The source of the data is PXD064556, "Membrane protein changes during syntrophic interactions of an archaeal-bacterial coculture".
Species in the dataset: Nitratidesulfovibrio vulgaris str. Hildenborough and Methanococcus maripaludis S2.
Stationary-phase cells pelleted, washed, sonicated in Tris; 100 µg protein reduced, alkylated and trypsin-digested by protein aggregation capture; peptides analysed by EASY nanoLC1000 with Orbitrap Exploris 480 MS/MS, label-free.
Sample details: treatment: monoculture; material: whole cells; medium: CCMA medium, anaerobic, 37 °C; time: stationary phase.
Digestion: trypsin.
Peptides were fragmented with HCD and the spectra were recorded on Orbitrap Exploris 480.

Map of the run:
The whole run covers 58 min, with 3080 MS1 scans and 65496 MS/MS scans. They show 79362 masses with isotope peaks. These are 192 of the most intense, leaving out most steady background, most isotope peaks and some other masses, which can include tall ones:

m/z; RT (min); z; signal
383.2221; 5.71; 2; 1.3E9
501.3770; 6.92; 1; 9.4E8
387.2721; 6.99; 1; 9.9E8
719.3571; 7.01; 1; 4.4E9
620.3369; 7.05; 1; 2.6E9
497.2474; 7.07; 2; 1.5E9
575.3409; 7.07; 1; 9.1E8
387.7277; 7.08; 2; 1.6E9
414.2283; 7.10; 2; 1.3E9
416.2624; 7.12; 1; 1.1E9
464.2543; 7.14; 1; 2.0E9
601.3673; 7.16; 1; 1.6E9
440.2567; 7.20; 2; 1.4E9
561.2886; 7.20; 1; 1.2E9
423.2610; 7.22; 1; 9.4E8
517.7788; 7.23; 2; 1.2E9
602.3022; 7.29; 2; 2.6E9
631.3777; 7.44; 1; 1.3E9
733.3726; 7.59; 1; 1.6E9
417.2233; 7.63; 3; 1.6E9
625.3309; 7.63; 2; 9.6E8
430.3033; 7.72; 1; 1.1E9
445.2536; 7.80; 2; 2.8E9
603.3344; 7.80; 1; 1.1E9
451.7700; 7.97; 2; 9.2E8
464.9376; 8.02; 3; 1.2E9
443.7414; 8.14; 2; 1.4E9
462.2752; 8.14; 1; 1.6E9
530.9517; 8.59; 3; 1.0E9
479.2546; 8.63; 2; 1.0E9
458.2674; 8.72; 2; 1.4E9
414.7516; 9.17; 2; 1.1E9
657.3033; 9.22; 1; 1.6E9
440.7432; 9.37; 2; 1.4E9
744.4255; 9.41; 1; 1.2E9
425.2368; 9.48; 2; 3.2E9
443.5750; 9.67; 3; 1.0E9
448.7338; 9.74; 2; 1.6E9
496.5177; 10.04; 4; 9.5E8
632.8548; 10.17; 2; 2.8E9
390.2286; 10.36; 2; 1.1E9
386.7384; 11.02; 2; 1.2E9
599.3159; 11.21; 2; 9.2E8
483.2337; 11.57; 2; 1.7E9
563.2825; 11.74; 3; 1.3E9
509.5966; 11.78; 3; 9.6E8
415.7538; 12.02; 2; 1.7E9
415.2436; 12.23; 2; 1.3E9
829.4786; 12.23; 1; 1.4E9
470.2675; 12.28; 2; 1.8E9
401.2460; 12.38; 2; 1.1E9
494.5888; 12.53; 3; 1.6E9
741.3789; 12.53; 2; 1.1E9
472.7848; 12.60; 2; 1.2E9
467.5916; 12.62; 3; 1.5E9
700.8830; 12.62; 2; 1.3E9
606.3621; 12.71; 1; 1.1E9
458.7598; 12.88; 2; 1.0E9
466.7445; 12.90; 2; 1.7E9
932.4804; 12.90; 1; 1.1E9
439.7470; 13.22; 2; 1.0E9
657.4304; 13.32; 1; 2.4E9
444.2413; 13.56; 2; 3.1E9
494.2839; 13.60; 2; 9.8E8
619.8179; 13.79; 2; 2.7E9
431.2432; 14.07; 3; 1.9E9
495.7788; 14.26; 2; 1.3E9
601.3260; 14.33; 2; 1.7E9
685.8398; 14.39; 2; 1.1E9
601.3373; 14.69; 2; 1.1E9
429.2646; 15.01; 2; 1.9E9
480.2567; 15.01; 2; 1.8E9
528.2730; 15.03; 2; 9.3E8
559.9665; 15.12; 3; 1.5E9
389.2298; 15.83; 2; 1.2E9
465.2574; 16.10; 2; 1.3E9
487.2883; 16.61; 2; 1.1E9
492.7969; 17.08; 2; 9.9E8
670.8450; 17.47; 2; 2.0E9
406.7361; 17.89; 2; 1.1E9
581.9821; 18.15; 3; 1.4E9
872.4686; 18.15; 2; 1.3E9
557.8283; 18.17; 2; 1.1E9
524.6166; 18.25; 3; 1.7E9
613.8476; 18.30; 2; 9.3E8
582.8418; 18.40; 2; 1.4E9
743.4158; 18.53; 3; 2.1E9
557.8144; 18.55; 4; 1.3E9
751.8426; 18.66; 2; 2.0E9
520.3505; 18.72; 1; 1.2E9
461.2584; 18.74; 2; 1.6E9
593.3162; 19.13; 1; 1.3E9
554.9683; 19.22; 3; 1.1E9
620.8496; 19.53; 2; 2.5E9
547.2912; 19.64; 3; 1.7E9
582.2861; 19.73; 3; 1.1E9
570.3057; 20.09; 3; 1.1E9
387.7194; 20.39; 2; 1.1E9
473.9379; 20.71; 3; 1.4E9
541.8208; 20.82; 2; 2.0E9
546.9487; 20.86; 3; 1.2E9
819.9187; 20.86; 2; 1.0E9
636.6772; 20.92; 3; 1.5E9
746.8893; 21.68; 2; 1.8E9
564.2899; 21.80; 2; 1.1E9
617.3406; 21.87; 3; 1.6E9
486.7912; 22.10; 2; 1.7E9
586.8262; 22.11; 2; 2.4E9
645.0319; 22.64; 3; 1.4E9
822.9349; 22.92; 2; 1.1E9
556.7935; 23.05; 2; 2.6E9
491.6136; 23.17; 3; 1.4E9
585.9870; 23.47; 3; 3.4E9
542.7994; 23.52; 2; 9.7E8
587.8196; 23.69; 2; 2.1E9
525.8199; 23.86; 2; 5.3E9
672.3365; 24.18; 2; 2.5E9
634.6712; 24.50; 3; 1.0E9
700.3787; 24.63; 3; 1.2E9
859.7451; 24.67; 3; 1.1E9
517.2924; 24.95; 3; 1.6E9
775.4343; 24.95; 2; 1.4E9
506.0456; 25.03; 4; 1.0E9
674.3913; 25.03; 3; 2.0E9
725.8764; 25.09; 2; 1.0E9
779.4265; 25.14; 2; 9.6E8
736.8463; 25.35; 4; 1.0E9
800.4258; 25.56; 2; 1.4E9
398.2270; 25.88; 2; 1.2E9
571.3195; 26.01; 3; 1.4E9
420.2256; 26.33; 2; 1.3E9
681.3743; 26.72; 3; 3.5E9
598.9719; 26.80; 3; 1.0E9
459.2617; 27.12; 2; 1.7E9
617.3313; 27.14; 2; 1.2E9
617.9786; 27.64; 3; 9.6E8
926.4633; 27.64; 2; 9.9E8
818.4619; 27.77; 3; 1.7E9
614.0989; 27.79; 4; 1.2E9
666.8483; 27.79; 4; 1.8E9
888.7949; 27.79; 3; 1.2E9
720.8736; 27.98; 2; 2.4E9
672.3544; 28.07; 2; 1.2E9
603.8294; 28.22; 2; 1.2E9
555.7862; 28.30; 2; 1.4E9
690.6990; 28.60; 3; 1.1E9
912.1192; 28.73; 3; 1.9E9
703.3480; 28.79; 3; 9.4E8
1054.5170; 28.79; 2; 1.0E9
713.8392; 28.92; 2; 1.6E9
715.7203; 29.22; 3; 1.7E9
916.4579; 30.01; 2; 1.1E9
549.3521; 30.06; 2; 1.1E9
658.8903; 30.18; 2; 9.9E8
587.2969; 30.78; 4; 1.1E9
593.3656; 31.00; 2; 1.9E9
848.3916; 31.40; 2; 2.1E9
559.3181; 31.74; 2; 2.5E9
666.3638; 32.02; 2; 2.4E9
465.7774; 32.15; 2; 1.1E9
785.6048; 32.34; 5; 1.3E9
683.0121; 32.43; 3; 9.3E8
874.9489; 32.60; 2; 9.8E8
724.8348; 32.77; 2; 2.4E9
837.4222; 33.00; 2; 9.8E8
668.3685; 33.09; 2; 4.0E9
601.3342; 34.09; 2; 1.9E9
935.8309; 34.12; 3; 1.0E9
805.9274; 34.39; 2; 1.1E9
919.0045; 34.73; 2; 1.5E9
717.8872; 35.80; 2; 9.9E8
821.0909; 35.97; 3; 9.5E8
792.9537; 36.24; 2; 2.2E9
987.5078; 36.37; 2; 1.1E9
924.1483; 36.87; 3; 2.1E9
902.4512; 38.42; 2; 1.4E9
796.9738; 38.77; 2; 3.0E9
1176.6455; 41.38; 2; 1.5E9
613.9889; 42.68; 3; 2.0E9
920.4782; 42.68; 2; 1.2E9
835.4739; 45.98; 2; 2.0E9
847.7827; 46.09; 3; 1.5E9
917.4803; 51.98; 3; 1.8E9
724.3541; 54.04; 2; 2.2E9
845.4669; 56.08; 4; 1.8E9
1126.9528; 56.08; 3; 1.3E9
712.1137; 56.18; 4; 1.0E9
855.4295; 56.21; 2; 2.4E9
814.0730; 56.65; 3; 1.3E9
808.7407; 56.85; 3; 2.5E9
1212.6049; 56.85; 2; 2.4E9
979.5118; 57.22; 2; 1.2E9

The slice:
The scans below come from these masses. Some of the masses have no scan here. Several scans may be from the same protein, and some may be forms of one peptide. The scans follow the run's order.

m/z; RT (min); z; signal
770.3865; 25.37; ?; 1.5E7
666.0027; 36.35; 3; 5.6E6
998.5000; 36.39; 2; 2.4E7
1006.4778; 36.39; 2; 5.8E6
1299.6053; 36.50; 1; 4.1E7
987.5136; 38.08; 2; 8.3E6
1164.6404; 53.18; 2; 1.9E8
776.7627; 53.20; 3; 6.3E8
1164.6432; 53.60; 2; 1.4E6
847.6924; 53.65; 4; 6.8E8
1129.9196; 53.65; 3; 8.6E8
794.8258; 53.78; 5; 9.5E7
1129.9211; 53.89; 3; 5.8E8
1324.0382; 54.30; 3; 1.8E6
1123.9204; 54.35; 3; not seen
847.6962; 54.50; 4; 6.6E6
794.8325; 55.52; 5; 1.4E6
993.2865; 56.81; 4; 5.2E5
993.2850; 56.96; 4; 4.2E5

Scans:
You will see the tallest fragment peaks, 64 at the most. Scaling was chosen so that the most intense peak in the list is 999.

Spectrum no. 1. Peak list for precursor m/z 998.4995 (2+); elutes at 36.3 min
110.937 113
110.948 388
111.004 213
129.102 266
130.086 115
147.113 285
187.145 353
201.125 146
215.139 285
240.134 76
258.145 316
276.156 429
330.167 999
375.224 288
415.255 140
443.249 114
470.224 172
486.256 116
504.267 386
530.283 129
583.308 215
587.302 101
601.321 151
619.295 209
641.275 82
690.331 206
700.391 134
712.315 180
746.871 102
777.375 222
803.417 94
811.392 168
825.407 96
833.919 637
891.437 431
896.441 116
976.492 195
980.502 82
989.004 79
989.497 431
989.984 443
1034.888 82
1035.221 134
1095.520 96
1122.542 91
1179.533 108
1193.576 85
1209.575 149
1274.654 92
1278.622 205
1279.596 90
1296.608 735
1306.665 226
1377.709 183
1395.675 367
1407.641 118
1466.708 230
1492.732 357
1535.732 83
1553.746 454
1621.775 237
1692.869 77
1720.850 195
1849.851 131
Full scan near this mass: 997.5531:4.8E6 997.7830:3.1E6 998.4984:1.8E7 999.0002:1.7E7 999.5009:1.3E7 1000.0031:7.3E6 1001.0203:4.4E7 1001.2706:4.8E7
Fragment assignments: no assignments
Sequences that fit: not identified

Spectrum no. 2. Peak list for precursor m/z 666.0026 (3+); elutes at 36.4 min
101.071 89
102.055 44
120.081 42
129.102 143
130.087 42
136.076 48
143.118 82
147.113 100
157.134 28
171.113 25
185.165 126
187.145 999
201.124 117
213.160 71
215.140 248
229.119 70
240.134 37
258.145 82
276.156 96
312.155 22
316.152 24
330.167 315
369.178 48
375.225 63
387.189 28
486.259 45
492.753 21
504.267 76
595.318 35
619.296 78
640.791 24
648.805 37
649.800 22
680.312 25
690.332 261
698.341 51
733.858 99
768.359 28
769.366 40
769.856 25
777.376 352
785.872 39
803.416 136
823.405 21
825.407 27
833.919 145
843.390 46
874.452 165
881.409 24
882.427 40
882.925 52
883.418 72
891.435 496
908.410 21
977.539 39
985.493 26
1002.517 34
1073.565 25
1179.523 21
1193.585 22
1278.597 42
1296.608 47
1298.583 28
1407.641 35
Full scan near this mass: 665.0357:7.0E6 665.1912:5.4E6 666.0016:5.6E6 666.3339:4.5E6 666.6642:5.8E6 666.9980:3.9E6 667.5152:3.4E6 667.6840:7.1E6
Fragment assignments: no assignments
Sequences that fit: not identified

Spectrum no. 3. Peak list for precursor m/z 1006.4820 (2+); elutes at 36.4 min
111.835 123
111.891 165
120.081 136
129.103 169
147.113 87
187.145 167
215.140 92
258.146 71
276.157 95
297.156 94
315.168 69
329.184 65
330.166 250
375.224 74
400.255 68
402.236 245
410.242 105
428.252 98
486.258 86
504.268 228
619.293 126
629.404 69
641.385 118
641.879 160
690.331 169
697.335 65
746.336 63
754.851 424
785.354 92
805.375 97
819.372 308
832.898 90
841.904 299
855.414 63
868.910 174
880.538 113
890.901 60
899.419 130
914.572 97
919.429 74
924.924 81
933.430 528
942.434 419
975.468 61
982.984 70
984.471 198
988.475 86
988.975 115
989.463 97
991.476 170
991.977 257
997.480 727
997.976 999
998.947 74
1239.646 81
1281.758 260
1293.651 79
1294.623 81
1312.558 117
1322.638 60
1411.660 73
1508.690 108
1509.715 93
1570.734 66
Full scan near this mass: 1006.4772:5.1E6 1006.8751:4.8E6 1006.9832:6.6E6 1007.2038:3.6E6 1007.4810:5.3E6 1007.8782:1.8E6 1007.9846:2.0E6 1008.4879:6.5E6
Fragment assignments: no assignments
Sequences that fit: no reliable match

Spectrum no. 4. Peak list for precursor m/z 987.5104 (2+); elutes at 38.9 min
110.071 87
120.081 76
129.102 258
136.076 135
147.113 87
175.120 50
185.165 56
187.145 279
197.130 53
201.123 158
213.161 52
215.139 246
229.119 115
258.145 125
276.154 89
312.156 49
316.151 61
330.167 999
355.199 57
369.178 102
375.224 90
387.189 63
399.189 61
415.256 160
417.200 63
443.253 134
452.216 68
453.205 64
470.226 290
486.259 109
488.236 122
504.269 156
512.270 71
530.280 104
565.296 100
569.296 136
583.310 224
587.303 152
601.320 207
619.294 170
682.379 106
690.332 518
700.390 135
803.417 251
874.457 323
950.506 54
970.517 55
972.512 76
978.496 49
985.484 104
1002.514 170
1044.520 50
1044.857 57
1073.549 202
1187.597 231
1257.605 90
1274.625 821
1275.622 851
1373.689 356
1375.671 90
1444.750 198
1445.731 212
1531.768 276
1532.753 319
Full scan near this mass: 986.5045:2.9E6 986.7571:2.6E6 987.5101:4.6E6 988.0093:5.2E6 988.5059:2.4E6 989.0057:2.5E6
Fragment assignments:
147.113 y1 +K
276.154 y2 +E
375.224 y3 +V
504.269 y4 +E
619.294 y5 +D
690.332 y6 +A
803.417 y7 +I
874.457 y8 +A
1002.514 y9 +Q
1073.549 y10 +A
1187.597 y11 +N
1274.625 y12 +S
1373.689 y13 +V
1444.750 y14 +A
1531.768 y15 +S
215.139 b2 +TL
330.167 b3 +D
443.253 b4 +I
530.280 b5 +S
601.320 b6 +A
700.390 b7 +V
972.512 b10 +SNA
129.102 y1-H2O
258.145 y2-H2O
486.259 y4-H2O
985.484 y9-NH3
1257.605 y12-NH3
197.130 b2-H2O
312.156 b3-H2O
512.270 b5-H2O
583.310 b6-H2O
682.379 b7-H2O
187.145 a2
415.256 a4
978.496 precursor-H2O²⁺
201.123 IS internal
229.119 LD internal
316.151 DIS internal
387.189 DISA internal
1275.622 y12 M+1
Sequences that fit:
* TLDISAVSNAQAIADEVEK 0.99
Source protein: Methyl-coenzyme M reductase subunit beta (mcrB, Q6LWZ9)

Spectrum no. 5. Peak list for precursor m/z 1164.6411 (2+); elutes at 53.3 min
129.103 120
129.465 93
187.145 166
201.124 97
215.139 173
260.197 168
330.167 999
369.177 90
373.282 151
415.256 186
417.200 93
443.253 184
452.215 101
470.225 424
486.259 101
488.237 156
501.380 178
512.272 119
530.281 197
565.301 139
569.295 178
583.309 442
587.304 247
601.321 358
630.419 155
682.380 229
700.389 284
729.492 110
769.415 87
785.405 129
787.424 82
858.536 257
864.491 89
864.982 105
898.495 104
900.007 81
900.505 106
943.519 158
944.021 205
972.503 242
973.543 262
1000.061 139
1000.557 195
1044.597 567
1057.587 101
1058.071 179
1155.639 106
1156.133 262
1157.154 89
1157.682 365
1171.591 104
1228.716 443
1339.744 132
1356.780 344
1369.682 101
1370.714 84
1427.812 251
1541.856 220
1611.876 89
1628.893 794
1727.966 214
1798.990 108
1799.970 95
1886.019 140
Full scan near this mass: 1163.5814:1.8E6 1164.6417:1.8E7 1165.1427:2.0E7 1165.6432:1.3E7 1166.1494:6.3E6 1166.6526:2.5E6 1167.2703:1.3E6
Relative to scan 4, the neutral mass is about 354.26 Da heavier. Shared peaks include scan 4's b2, b3, b4, b5, b6, b7 and b10. Shifted by that mass: scan 4's y1 to 501.380 (y4 here), y2 to 630.419 (y5 here), y3 to 729.492 (y6 here), y4 to 858.536 (y7 here), y6 to 1044.597 (y9 here).
Fragment assignments:
260.197 y2 +LK
373.282 y3 +I
501.380 y4 +K
630.419 y5 +E
729.492 y6 +V
858.536 y7 +E
1044.597 y9 +AD
1157.682 y10 +I
1228.716 y11 +A
1356.780 y12 +Q
1427.812 y13 +A
1541.856 y14 +N
1628.893 y15 +S
1727.966 y16 +V
864.491 y16²⁺
1798.990 y17 +A
900.007 y17²⁺
1886.019 y18 +S
943.519 y18²⁺
1000.061 y19²⁺ +I
1057.587 y20²⁺ +D
215.139 b2 +TL
330.167 b3 +D
443.253 b4 +I
530.281 b5 +S
601.321 b6 +A
700.389 b7 +V
787.424 b8 +S
972.503 b10 +NA
1171.591 b12 +QA
129.103 y1-H2O
1339.744 y12-NH3
1611.876 y15-NH3
512.272 b5-H2O
583.309 b6-H2O
682.380 b7-H2O
769.415 b8-H2O
187.145 a2
415.256 a4
1155.639 precursor-H2O²⁺
1156.133 precursor-NH3²⁺
201.124 IS internal
486.259 EVEK internal
900.505 y17²⁺ M+1
944.021 y18²⁺ M+1
1000.557 y19²⁺ M+1
Sequences that fit:
* TLDISAVSNAQAIADEVEKILK 0.99
Source protein: Methyl-coenzyme M reductase subunit beta (mcrB, Q6LWZ9)

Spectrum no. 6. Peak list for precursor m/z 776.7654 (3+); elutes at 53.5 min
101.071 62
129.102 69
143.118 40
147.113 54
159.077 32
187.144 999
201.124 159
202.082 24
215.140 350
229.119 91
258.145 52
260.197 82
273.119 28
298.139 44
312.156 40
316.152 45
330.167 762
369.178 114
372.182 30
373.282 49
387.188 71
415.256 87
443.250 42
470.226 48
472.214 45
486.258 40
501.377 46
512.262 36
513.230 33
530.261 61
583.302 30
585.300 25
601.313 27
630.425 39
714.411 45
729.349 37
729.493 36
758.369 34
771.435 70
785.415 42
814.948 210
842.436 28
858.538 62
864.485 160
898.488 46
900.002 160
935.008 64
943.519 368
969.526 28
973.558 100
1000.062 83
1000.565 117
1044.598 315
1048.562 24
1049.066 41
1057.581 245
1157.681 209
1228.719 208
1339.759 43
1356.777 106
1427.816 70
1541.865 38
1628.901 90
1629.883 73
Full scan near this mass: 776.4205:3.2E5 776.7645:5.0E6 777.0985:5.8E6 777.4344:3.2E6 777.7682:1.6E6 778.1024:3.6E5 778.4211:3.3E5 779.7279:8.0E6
The same neutral mass as scan 5, at another charge and at about the same time. The peaks in common include that scan's y13, y14, y15, y16²⁺, y17²⁺, y18²⁺, y19²⁺ and y20²⁺.
Fragment assignments:
147.113 y1 +K
260.197 y2 +L
373.282 y3 +I
187.144 y3²⁺
501.377 y4 +K
630.425 y5 +E
729.493 y6 +V
858.538 y7 +E
973.558 y8 +D
1044.598 y9 +A
1157.681 y10 +I
1228.719 y11 +A
1356.777 y12 +Q
1427.816 y13 +A
714.411 y13²⁺
1541.865 y14 +N
771.435 y14²⁺
1628.901 y15 +S
814.948 y15²⁺
864.485 y16²⁺ +V
900.002 y17²⁺ +A
943.519 y18²⁺ +S
1000.062 y19²⁺ +I
1057.581 y20²⁺ +D
215.140 b2 +TL
330.167 b3 +D
443.250 b4 +I
129.102 y1-H2O
1339.759 y12-NH3
935.008 y18-NH3²⁺
1048.562 y20-H2O²⁺
1049.066 y20-NH3²⁺
312.156 b3-H2O
415.256 a4
159.077 SA internal
201.124 IS internal
202.082 SN internal
229.119 LD internal
258.145 EK internal
273.119 SNA internal
298.139 DIS-H2O internal
316.152 DIS internal
387.188 DISA internal
486.258 EVEK internal
101.071 imm Q
1000.565 y19²⁺ M+1
Sequences that fit:
* TLDISAVSNAQAIADEVEKILK 0.99
Source protein: Methyl-coenzyme M reductase subunit beta (mcrB, Q6LWZ9)

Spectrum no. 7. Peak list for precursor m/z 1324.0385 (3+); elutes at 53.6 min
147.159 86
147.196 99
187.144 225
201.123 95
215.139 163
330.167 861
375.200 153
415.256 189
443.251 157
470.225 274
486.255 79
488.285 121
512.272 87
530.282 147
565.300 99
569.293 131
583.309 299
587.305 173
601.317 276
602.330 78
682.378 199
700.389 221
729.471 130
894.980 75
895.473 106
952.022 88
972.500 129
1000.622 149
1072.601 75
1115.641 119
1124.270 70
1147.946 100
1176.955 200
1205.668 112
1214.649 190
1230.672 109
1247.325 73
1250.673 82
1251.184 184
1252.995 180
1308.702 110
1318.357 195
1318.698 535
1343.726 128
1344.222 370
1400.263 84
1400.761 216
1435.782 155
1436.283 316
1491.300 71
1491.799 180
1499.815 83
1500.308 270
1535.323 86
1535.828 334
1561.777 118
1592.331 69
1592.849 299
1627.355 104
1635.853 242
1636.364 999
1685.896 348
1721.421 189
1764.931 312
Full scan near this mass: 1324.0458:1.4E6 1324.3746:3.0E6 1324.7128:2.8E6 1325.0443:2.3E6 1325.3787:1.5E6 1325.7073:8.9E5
Against scan 6, the neutral mass is about 1641.82 Da heavier. Shared peaks include that scan's b2, b3 and b4. Shifted by that mass, divided by the ion's charge: that scan's y13²⁺ to 1535.323 (y29²⁺ here), y14²⁺ to 1592.331 (y30²⁺ here), y15²⁺ to 1635.853 (y31²⁺ here).
Fragment assignments:
375.200 y4
488.285 y5 +I
729.471 y7 +KI
1000.622 y10 +TAV
1115.641 y11 +D
1230.672 y12 +D
1561.777 y15 +SED
894.980 y17²⁺ +KV
1250.673 y23²⁺
1343.726 y25²⁺ +AD
1400.263 y26²⁺ +I
1435.782 y27²⁺ +A
1499.815 y28²⁺ +Q
1535.323 y29²⁺ +A
1592.331 y30²⁺ +N
1635.853 y31²⁺ +S
215.139 b2 +TL
330.167 b3 +D
443.251 b4 +I
530.282 b5 +S
601.317 b6 +A
700.389 b7 +V
972.500 b10 +SNA
1491.300 y28-NH3²⁺
1627.355 y31-NH3²⁺
512.272 b5-H2O
583.309 b6-H2O
682.378 b7-H2O
187.144 a2
415.256 a4
1318.357 precursor-NH3³⁺
201.123 IS internal
486.255 EVEK internal
1251.184 y23²⁺ M+1
1318.698 precursor-NH3³⁺ M+1
1344.222 y25²⁺ M+1
1400.761 y26²⁺ M+1
1436.283 y27²⁺ M+1
1491.799 y28-NH3²⁺ M+1
1500.308 y28²⁺ M+1
Sequences that fit:
* TLDISAVSNAQAIADEVEKILKVSEDDDTAVKIINGGK 0.99
Source protein: Methyl-coenzyme M reductase subunit beta (mcrB, Q6LWZ9)

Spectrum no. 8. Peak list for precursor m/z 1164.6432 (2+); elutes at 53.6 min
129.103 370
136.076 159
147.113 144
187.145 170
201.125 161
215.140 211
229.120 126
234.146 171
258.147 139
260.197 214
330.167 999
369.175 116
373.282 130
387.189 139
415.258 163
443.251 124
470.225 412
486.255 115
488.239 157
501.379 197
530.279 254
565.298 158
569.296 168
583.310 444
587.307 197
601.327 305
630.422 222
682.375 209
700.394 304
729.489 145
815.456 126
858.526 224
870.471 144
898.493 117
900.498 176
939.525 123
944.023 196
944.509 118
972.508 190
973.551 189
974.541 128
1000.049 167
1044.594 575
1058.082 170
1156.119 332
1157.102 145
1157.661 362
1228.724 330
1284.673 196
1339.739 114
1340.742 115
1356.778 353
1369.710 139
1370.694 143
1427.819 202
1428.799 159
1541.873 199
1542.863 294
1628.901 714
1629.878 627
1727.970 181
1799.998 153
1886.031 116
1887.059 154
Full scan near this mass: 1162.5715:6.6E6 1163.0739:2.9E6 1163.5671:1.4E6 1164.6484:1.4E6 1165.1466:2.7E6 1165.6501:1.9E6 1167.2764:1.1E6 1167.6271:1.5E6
The same neutral mass as scan 6, in a different charge state and at about the same time. The peaks in common include scan 6's y9, y10, y11, y12, y13, y14, y15 and y19²⁺.
Fragment assignments:
147.113 y1 +K
260.197 y2 +L
373.282 y3 +I
501.379 y4 +K
630.422 y5 +E
729.489 y6 +V
858.526 y7 +E
973.551 y8 +D
1044.594 y9 +A
1157.661 y10 +I
1228.724 y11 +A
1356.778 y12 +Q
1427.819 y13 +A
1541.873 y14 +N
1628.901 y15 +S
1727.970 y16 +V
1886.031 y18 +SA
1000.049 y19²⁺ +I
215.140 b2 +TL
330.167 b3 +D
443.251 b4 +I
530.279 b5 +S
601.327 b6 +A
700.394 b7 +V
972.508 b10 +SNA
1284.673 b13 +QAI
129.103 y1-H2O
1339.739 y12-NH3
583.310 b6-H2O
682.375 b7-H2O
187.145 a2
415.258 a4
944.509 a10
1156.119 precursor-NH3²⁺
201.125 IS internal
229.120 LD internal
258.147 EK internal
387.189 DISA internal
486.255 EVEK internal
1340.742 y12-NH3 M+1
Sequences that fit:
* TLDISAVSNAQAIADEVEKILK 0.99
Source protein: Methyl-coenzyme M reductase subunit beta (mcrB, Q6LWZ9)

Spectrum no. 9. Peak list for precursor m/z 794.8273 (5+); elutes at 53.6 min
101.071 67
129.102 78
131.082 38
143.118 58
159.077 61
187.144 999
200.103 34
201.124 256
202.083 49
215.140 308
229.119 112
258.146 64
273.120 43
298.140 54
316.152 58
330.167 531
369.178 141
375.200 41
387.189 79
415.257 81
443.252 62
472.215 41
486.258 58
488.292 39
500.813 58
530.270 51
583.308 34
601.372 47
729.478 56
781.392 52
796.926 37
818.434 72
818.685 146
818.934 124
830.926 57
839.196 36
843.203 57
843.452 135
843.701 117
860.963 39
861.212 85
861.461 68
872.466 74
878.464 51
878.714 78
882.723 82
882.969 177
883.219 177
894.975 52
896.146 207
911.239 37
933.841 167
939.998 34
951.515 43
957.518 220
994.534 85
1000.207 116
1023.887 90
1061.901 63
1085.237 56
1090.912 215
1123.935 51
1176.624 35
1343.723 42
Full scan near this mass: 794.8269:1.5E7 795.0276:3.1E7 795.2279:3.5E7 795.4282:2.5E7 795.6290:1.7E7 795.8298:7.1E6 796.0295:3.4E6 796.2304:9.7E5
The same neutral mass as scan 7, in a different charge state and at about the same time. The peaks in common include that scan's b2, b3, b4, y4, y17²⁺ and y25²⁺.
Fragment assignments:
131.082 y3²⁺ +GGK
375.200 y4 +N
601.372 y6 +II
500.813 y10²⁺
781.392 y15²⁺
830.926 y16²⁺ +V
894.975 y17²⁺ +K
951.515 y18²⁺ +L
872.466 y24³⁺
1343.723 y25²⁺ +A
896.146 y25³⁺
933.841 y26³⁺ +I
957.518 y27³⁺ +A
1000.207 y28³⁺ +Q
1023.887 y29³⁺ +A
1061.901 y30³⁺ +N
1090.912 y31³⁺ +S
1176.624 y34³⁺ +SAV
215.140 b2 +TL
330.167 b3 +D
443.252 b4 +I
129.102 y1-H2O
583.308 b6-H2O
187.144 a2
415.257 a4
159.077 SA internal
200.103 AQ internal
201.124 IS internal
202.083 SN internal
229.119 LD internal
258.146 EK internal
273.120 SNA internal
298.140 DIS-H2O internal
316.152 DIS internal
387.189 DISA internal
486.258 EVEK internal
101.071 imm Q
Sequences that fit:
* TLDISAVSNAQAIADEVEKILKVSEDDDTAVKIINGGK 0.99
Source protein: Methyl-coenzyme M reductase subunit beta (mcrB, Q6LWZ9)

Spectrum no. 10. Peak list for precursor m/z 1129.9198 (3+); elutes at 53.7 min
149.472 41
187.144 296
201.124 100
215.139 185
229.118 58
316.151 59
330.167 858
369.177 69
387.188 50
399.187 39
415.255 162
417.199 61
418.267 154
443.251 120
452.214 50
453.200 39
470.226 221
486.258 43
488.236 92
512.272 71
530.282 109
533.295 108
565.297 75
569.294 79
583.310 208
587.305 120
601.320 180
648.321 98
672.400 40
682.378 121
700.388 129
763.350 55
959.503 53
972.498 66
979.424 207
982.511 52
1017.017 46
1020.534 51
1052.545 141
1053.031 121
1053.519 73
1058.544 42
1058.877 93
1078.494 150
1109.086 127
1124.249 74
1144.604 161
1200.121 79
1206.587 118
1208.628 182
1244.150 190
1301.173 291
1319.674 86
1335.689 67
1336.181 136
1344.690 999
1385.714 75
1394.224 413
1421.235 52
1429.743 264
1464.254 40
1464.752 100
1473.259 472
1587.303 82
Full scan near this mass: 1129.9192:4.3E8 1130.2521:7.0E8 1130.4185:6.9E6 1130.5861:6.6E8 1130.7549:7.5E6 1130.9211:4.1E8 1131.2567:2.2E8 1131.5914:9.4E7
Relative to scan 7, the neutral mass is about 582.36 Da lighter. Shared peaks include that scan's b2, b3, b4, b5, b6, b7 and b10. Moved by the same mass, divided by the ion's charge: scan 7's y10 to 418.267 (y4 here), y11 to 533.295 (y5 here), y12 to 648.321 (y6 here), y15 to 979.424 (y9 here), y23²⁺ to 959.503 (y17²⁺ here).
Fragment assignments:
418.267 y4
533.295 y5 +D
648.321 y6 +D
763.350 y7 +D
979.424 y9 +SE
1078.494 y10 +V
1206.587 y11 +K
1319.674 y12 +L
959.503 y17²⁺
1017.017 y18²⁺ +D
1052.545 y19²⁺ +A
1109.086 y20²⁺ +I
1144.604 y21²⁺ +A
1208.628 y22²⁺ +Q
1244.150 y23²⁺ +A
1301.173 y24²⁺ +N
1344.690 y25²⁺ +S
1394.224 y26²⁺ +V
1429.743 y27²⁺ +A
1473.259 y28²⁺ +S
1587.303 y30²⁺ +DI
1058.544 y30³⁺
215.139 b2 +TL
330.167 b3 +D
443.251 b4 +I
530.282 b5 +S
601.320 b6 +A
700.388 b7 +V
972.498 b10 +SNA
201.124 y4-NH3²⁺
316.151 y6-NH3²⁺
1200.121 y22-NH3²⁺
1335.689 y25-H2O²⁺
1336.181 y25-NH3²⁺
1385.714 y26-NH3²⁺
1421.235 y27-NH3²⁺
1464.254 y28-H2O²⁺
1464.752 y28-NH3²⁺
512.272 b5-H2O
583.310 b6-H2O
682.378 b7-H2O
187.144 a2
415.255 a4
1124.249 precursor-NH3³⁺
229.118 LD internal
387.188 DISA internal
486.258 EVEK internal
1058.877 y30³⁺ M+1
Sequences that fit:
* TLDISAVSNAQAIADEVEKILKVSEDDDTAVK 0.99
Source protein: Methyl-coenzyme M reductase subunit beta (mcrB, Q6LWZ9)

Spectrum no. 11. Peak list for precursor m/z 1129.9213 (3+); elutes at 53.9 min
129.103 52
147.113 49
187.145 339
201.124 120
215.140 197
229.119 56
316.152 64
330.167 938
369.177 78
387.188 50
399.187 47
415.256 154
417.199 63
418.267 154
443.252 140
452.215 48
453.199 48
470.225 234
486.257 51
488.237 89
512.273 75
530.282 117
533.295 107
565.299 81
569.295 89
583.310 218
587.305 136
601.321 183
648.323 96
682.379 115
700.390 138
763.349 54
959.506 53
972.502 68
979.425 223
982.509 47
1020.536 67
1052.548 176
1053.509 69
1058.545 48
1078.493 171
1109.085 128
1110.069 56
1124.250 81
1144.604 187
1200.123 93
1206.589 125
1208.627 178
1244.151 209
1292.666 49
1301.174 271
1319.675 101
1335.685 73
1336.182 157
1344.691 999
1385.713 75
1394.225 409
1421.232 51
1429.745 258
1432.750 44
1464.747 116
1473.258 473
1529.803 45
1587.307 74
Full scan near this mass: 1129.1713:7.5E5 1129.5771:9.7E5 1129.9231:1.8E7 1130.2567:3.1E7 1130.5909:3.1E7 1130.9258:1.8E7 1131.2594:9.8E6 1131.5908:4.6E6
Same precursor as scan 10 and at about the same time. Shared peaks include that scan's y23²⁺, y24²⁺, y25²⁺, y26²⁺, y27²⁺, y28²⁺, y30²⁺ and y30³⁺.
Fragment assignments:
147.113 y1 +K
418.267 y4 +TAV
533.295 y5 +D
648.323 y6 +D
763.349 y7 +D
979.425 y9 +SE
1078.493 y10 +V
1206.589 y11 +K
1319.675 y12 +L
1432.750 y13 +I
959.506 y17²⁺
1052.548 y19²⁺ +AD
1109.085 y20²⁺ +I
1144.604 y21²⁺ +A
1208.627 y22²⁺ +Q
1244.151 y23²⁺ +A
1301.174 y24²⁺ +N
1344.691 y25²⁺ +S
1394.225 y26²⁺ +V
1429.745 y27²⁺ +A
1473.258 y28²⁺ +S
1529.803 y29²⁺ +I
1587.307 y30²⁺ +D
1058.545 y30³⁺
215.140 b2 +TL
330.167 b3 +D
443.252 b4 +I
530.282 b5 +S
601.321 b6 +A
700.390 b7 +V
972.502 b10 +SNA
129.103 y1-H2O
201.124 y4-NH3²⁺
316.152 y6-NH3²⁺
1200.123 y22-NH3²⁺
1292.666 y24-NH3²⁺
1335.685 y25-H2O²⁺
1336.182 y25-NH3²⁺
1385.713 y26-NH3²⁺
1421.232 y27-NH3²⁺
1464.747 y28-NH3²⁺
512.273 b5-H2O
583.310 b6-H2O
682.379 b7-H2O
187.145 a2
415.256 a4
1124.250 precursor-NH3³⁺
229.119 LD internal
387.188 DISA internal
486.257 EVEK internal
Sequences that fit:
* TLDISAVSNAQAIADEVEKILKVSEDDDTAVK 0.99
Source protein: Methyl-coenzyme M reductase subunit beta (mcrB, Q6LWZ9)

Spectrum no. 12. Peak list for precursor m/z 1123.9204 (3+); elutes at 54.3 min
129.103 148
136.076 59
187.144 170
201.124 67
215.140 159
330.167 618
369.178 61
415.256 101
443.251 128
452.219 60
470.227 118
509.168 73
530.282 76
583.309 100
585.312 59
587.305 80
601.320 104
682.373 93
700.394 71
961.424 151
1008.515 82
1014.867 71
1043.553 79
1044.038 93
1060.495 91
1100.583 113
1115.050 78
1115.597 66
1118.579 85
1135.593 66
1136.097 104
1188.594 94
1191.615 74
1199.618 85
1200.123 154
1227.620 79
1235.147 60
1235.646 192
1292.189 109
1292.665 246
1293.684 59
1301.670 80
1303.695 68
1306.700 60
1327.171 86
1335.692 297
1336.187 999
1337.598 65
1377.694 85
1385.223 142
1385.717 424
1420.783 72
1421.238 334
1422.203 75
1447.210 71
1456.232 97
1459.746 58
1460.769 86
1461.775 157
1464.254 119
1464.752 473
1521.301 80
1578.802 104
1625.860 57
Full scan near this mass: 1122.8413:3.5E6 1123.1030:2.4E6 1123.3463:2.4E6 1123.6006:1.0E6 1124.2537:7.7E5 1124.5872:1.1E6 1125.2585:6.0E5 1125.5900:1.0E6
Fragment assignments:
961.424 y9
1060.495 y10 +V
1188.594 y11 +K
1301.670 y12 +L
1043.553 y19²⁺
1135.593 y21²⁺ +AI
1199.618 y22²⁺ +Q
1235.147 y23²⁺ +A
1292.189 y24²⁺ +N
1335.692 y25²⁺ +S
1385.223 y26²⁺ +V
1464.254 y28²⁺ +SA
215.140 b2 +TL
330.167 b3 +D
443.251 b4 +I
530.282 b5 +S
601.320 b6 +A
700.394 b7 +V
1100.583 b11
129.103 y1-H2O
1327.171 y25-NH3²⁺
1625.860 y31-H2O²⁺
583.309 b6-H2O
682.373 b7-H2O
187.144 a2
415.256 a4
369.178 DT[Dehydrated]AV internal
1136.097 y21²⁺ M+1
1200.123 y22²⁺ M+1
1385.717 y26²⁺ M+1
Sequences that fit:
* TLDISAVSNAQAIADEVEKILKVSEDDDT[Dehydrated]AVK 0.10
* TLDISAVSNAQAIADEVEKILKVS[Dehydrated]EDDDTAVK 0.10
* TLDISAVSNAQAIADEVEKILKVSED[Dehydrated]DDTAVK 0.05
* TLDISAVSNAQAIADEVEKILKVSEDD[Dehydrated]DTAVK 0.05
Localization is not certain.
Source protein: Methyl-coenzyme M reductase subunit beta (mcrB, Q6LWZ9), if the peptide is right

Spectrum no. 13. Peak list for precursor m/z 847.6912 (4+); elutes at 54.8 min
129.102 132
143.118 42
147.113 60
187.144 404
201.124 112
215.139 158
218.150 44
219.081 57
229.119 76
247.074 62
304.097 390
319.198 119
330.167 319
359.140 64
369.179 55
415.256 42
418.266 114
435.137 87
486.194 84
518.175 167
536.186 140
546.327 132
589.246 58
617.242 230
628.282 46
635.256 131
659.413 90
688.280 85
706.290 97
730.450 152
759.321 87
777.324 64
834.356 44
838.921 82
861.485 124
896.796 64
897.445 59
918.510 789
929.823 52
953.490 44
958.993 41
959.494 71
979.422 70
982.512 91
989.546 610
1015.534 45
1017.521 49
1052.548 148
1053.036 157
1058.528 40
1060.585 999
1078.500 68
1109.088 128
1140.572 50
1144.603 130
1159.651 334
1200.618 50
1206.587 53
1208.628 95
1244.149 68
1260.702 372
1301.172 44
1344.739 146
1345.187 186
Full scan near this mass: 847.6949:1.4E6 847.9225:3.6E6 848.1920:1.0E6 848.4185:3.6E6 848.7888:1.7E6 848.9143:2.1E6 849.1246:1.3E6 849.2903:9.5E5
Same neutral mass as scan 10, in a different charge state. Shared peaks include scan 10's y17²⁺, y19²⁺, y20²⁺, y21²⁺, y22²⁺, y23²⁺, y24²⁺ and y30³⁺.
Fragment assignments:
147.113 y1 +K
418.266 y4 +TAV
979.422 y9
1078.500 y10 +V
1206.587 y11 +K
959.494 y17²⁺
1052.548 y19²⁺ +AD
1109.088 y20²⁺ +I
1144.603 y21²⁺ +A
1208.628 y22²⁺ +Q
1244.149 y23²⁺ +A
1301.172 y24²⁺ +N
896.796 y25³⁺ +S
929.823 y26³⁺ +V
953.490 y27³⁺ +A
982.512 y28³⁺ +S
1058.528 y30³⁺ +DI
215.139 b2 +TL
330.167 b3 +D
129.102 y1-H2O
201.124 y4-NH3²⁺
187.144 a2
Sequences that fit:
* TLDISAVSNAQAIADEVEKILKVSEDDDTAVK 0.98
Source protein: Methyl-coenzyme M reductase subunit beta (mcrB, Q6LWZ9)
Apparently also in the isolation window: DMGMTVAAGMAIQVTAK, charge 2, m/z 847.92; its peaks: y2 218.150, b2 247.074, b3 304.097, y3 319.198, b4 435.137, b5 536.186, y5 546.327, b6 635.256, y6 659.413, b7 706.290, y7 730.450, b8 777.324, b9 834.356, y8 861.485, y9 918.510, y10 989.546, y11 1060.585, y12 1159.651, y13 1260.702

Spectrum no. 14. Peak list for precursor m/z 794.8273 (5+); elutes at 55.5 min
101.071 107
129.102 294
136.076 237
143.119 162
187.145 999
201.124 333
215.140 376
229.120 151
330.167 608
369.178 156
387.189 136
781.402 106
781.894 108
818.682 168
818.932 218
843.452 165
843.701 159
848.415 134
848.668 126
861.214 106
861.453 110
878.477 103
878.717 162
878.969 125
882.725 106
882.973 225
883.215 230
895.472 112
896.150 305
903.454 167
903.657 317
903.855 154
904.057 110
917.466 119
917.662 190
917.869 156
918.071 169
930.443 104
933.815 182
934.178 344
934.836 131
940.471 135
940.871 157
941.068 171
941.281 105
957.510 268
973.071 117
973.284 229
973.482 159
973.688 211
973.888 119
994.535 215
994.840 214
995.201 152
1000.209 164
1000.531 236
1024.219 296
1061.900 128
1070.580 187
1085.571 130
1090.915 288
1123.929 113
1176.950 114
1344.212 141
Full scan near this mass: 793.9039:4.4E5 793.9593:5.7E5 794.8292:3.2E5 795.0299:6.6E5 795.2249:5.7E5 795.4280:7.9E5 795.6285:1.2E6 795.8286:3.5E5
The same precursor as scan 9, but 2 min later. The peaks in common include scan 9's b2, b3, y15²⁺, y25³⁺, y27³⁺, y28³⁺, y30³⁺ and y31³⁺.
Fragment assignments:
781.402 y15²⁺
896.150 y25³⁺
957.510 y27³⁺ +AI
1000.209 y28³⁺ +Q
1061.900 y30³⁺ +NA
1090.915 y31³⁺ +S
215.140 b2 +TL
330.167 b3 +D
1123.929 b32³⁺
129.102 y1-H2O
187.145 a2
387.189 DISA internal
101.071 imm Q
Sequences that fit:
* TLDISAVSNAQAIADEVEKILKVSEDDDTAVKIINGGK 0.60
Source protein: Methyl-coenzyme M reductase subunit beta (mcrB, Q6LWZ9), if the peptide is right

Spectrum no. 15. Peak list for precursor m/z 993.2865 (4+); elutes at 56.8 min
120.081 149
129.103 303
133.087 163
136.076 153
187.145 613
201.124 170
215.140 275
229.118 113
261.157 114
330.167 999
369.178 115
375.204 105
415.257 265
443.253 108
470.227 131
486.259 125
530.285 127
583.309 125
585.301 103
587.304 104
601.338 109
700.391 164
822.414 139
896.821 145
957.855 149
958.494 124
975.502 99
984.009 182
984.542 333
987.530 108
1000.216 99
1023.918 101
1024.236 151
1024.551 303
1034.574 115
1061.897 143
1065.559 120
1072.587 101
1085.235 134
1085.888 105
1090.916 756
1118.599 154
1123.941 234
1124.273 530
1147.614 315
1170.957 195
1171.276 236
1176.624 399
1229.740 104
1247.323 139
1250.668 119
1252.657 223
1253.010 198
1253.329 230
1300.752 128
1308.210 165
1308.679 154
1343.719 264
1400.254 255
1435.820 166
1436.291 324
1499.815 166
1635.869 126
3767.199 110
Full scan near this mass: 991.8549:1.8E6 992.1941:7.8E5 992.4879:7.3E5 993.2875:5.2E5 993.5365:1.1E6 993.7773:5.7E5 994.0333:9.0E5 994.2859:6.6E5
Same neutral mass as scan 9, at another charge, but 3 min later. Recurring here: that scan's b3, b4, y4, y25²⁺, y28³⁺, y30³⁺, y31³⁺ and y34³⁺.
Fragment assignments:
261.157 y3 +GGK
375.204 y4 +N
1250.668 y23²⁺
1308.210 y24²⁺ +D
1343.719 y25²⁺ +A
1400.254 y26²⁺ +I
1499.815 y28²⁺ +QA
1000.216 y28³⁺
1061.897 y30³⁺ +NA
1635.869 y31²⁺ +S
1090.916 y31³⁺
1123.941 y32³⁺ +V
1147.614 y33³⁺ +A
1176.624 y34³⁺ +S
1252.657 y36³⁺ +DI
215.140 b2 +TL
330.167 b3 +D
443.253 b4 +I
530.285 b5 +S
700.391 b7 +AV
129.103 y1-H2O
822.414 y16-NH3²⁺
583.309 b6-H2O
187.145 a2
415.257 a4
201.124 IS internal
229.118 LD internal
486.259 EVEK internal
1124.273 y32³⁺ M+1
Sequences that fit:
* TLDISAVSNAQAIADEVEKILKVSEDDDTAVKIINGGK 0.90
Source protein: Methyl-coenzyme M reductase subunit beta (mcrB, Q6LWZ9)

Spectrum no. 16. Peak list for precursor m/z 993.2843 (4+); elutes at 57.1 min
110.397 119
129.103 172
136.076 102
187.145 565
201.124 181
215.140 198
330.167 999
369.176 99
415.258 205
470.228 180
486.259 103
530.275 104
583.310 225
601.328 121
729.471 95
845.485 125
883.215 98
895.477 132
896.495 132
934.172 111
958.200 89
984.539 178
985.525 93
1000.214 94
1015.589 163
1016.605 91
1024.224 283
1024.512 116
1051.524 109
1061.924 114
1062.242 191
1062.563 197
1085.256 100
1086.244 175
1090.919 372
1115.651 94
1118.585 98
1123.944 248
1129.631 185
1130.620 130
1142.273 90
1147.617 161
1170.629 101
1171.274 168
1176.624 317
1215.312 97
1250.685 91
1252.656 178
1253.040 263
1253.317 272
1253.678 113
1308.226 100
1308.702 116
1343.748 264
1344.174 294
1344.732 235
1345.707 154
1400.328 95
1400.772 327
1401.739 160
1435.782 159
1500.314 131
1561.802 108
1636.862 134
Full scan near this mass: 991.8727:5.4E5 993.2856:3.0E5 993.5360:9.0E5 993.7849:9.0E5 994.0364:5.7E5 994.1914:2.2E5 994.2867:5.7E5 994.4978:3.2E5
Same neutral mass as scan 9, at another charge, but 3 min later. Shared peaks include that scan's b2, b3, y28³⁺, y30³⁺, y31³⁺ and y34³⁺.
Fragment assignments:
729.471 y7
1115.651 y11
1345.707 y13 +DD
1561.802 y15 +SE
1250.685 y23²⁺
1308.226 y24²⁺ +D
1435.782 y27²⁺ +AIA
1000.214 y28³⁺ +Q
1061.924 y30³⁺ +NA
1090.919 y31³⁺ +S
1123.944 y32³⁺ +V
1147.617 y33³⁺ +A
1176.624 y34³⁺ +S
1252.656 y36³⁺ +DI
215.140 b2 +TL
330.167 b3 +D
530.275 b5 +IS
601.328 b6 +A
1024.512 b29³⁺
129.103 y1-H2O
583.310 b6-H2O
187.145 a2
486.259 EVEK internal
Sequences that fit:
* TLDISAVSNAQAIADEVEKILKVSEDDDTAVKIINGGK 0.90
Source protein: Methyl-coenzyme M reductase subunit beta (mcrB, Q6LWZ9)

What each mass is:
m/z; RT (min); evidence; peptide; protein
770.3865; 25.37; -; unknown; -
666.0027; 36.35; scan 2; unknown; -
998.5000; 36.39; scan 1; unknown; -
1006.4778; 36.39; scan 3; unknown; -
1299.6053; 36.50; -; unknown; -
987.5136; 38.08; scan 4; TLDISAVSNAQAIADEVEK; mcrB
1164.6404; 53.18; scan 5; TLDISAVSNAQAIADEVEKILK; mcrB
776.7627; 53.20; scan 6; TLDISAVSNAQAIADEVEKILK; mcrB
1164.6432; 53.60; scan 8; TLDISAVSNAQAIADEVEKILK; mcrB
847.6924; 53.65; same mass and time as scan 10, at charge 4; TLDISAVSNAQAIADEVEKILKVSEDDDTAVK; mcrB
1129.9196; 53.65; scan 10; TLDISAVSNAQAIADEVEKILKVSEDDDTAVK; mcrB
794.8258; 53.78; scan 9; TLDISAVSNAQAIADEVEKILKVSEDDDTAVKIINGGK; mcrB
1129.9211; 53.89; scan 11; TLDISAVSNAQAIADEVEKILKVSEDDDTAVK; mcrB
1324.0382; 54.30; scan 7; TLDISAVSNAQAIADEVEKILKVSEDDDTAVKIINGGK; mcrB
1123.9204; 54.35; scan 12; TLDISAVSNAQAIADEVEKILKVSEDDDT[Dehydrated]AVK (only a guess); mcrB, if the peptide is right
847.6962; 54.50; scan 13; TLDISAVSNAQAIADEVEKILKVSEDDDTAVK; mcrB
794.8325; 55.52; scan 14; TLDISAVSNAQAIADEVEKILKVSEDDDTAVKIINGGK (uncertain); mcrB, if the peptide is right
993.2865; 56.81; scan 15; TLDISAVSNAQAIADEVEKILKVSEDDDTAVKIINGGK; mcrB
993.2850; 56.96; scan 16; TLDISAVSNAQAIADEVEKILKVSEDDDTAVKIINGGK; mcrB

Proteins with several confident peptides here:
- Scans 4, 5, 6, 7, 8, 9, 10, 11, 13, 15 and 16: 4 peptides of Methyl-coenzyme M reductase subunit beta (mcrB, Q6LWZ9). These scans cover residues 73-110 of its 443 residues. Scans 12 and 14 may belong here too.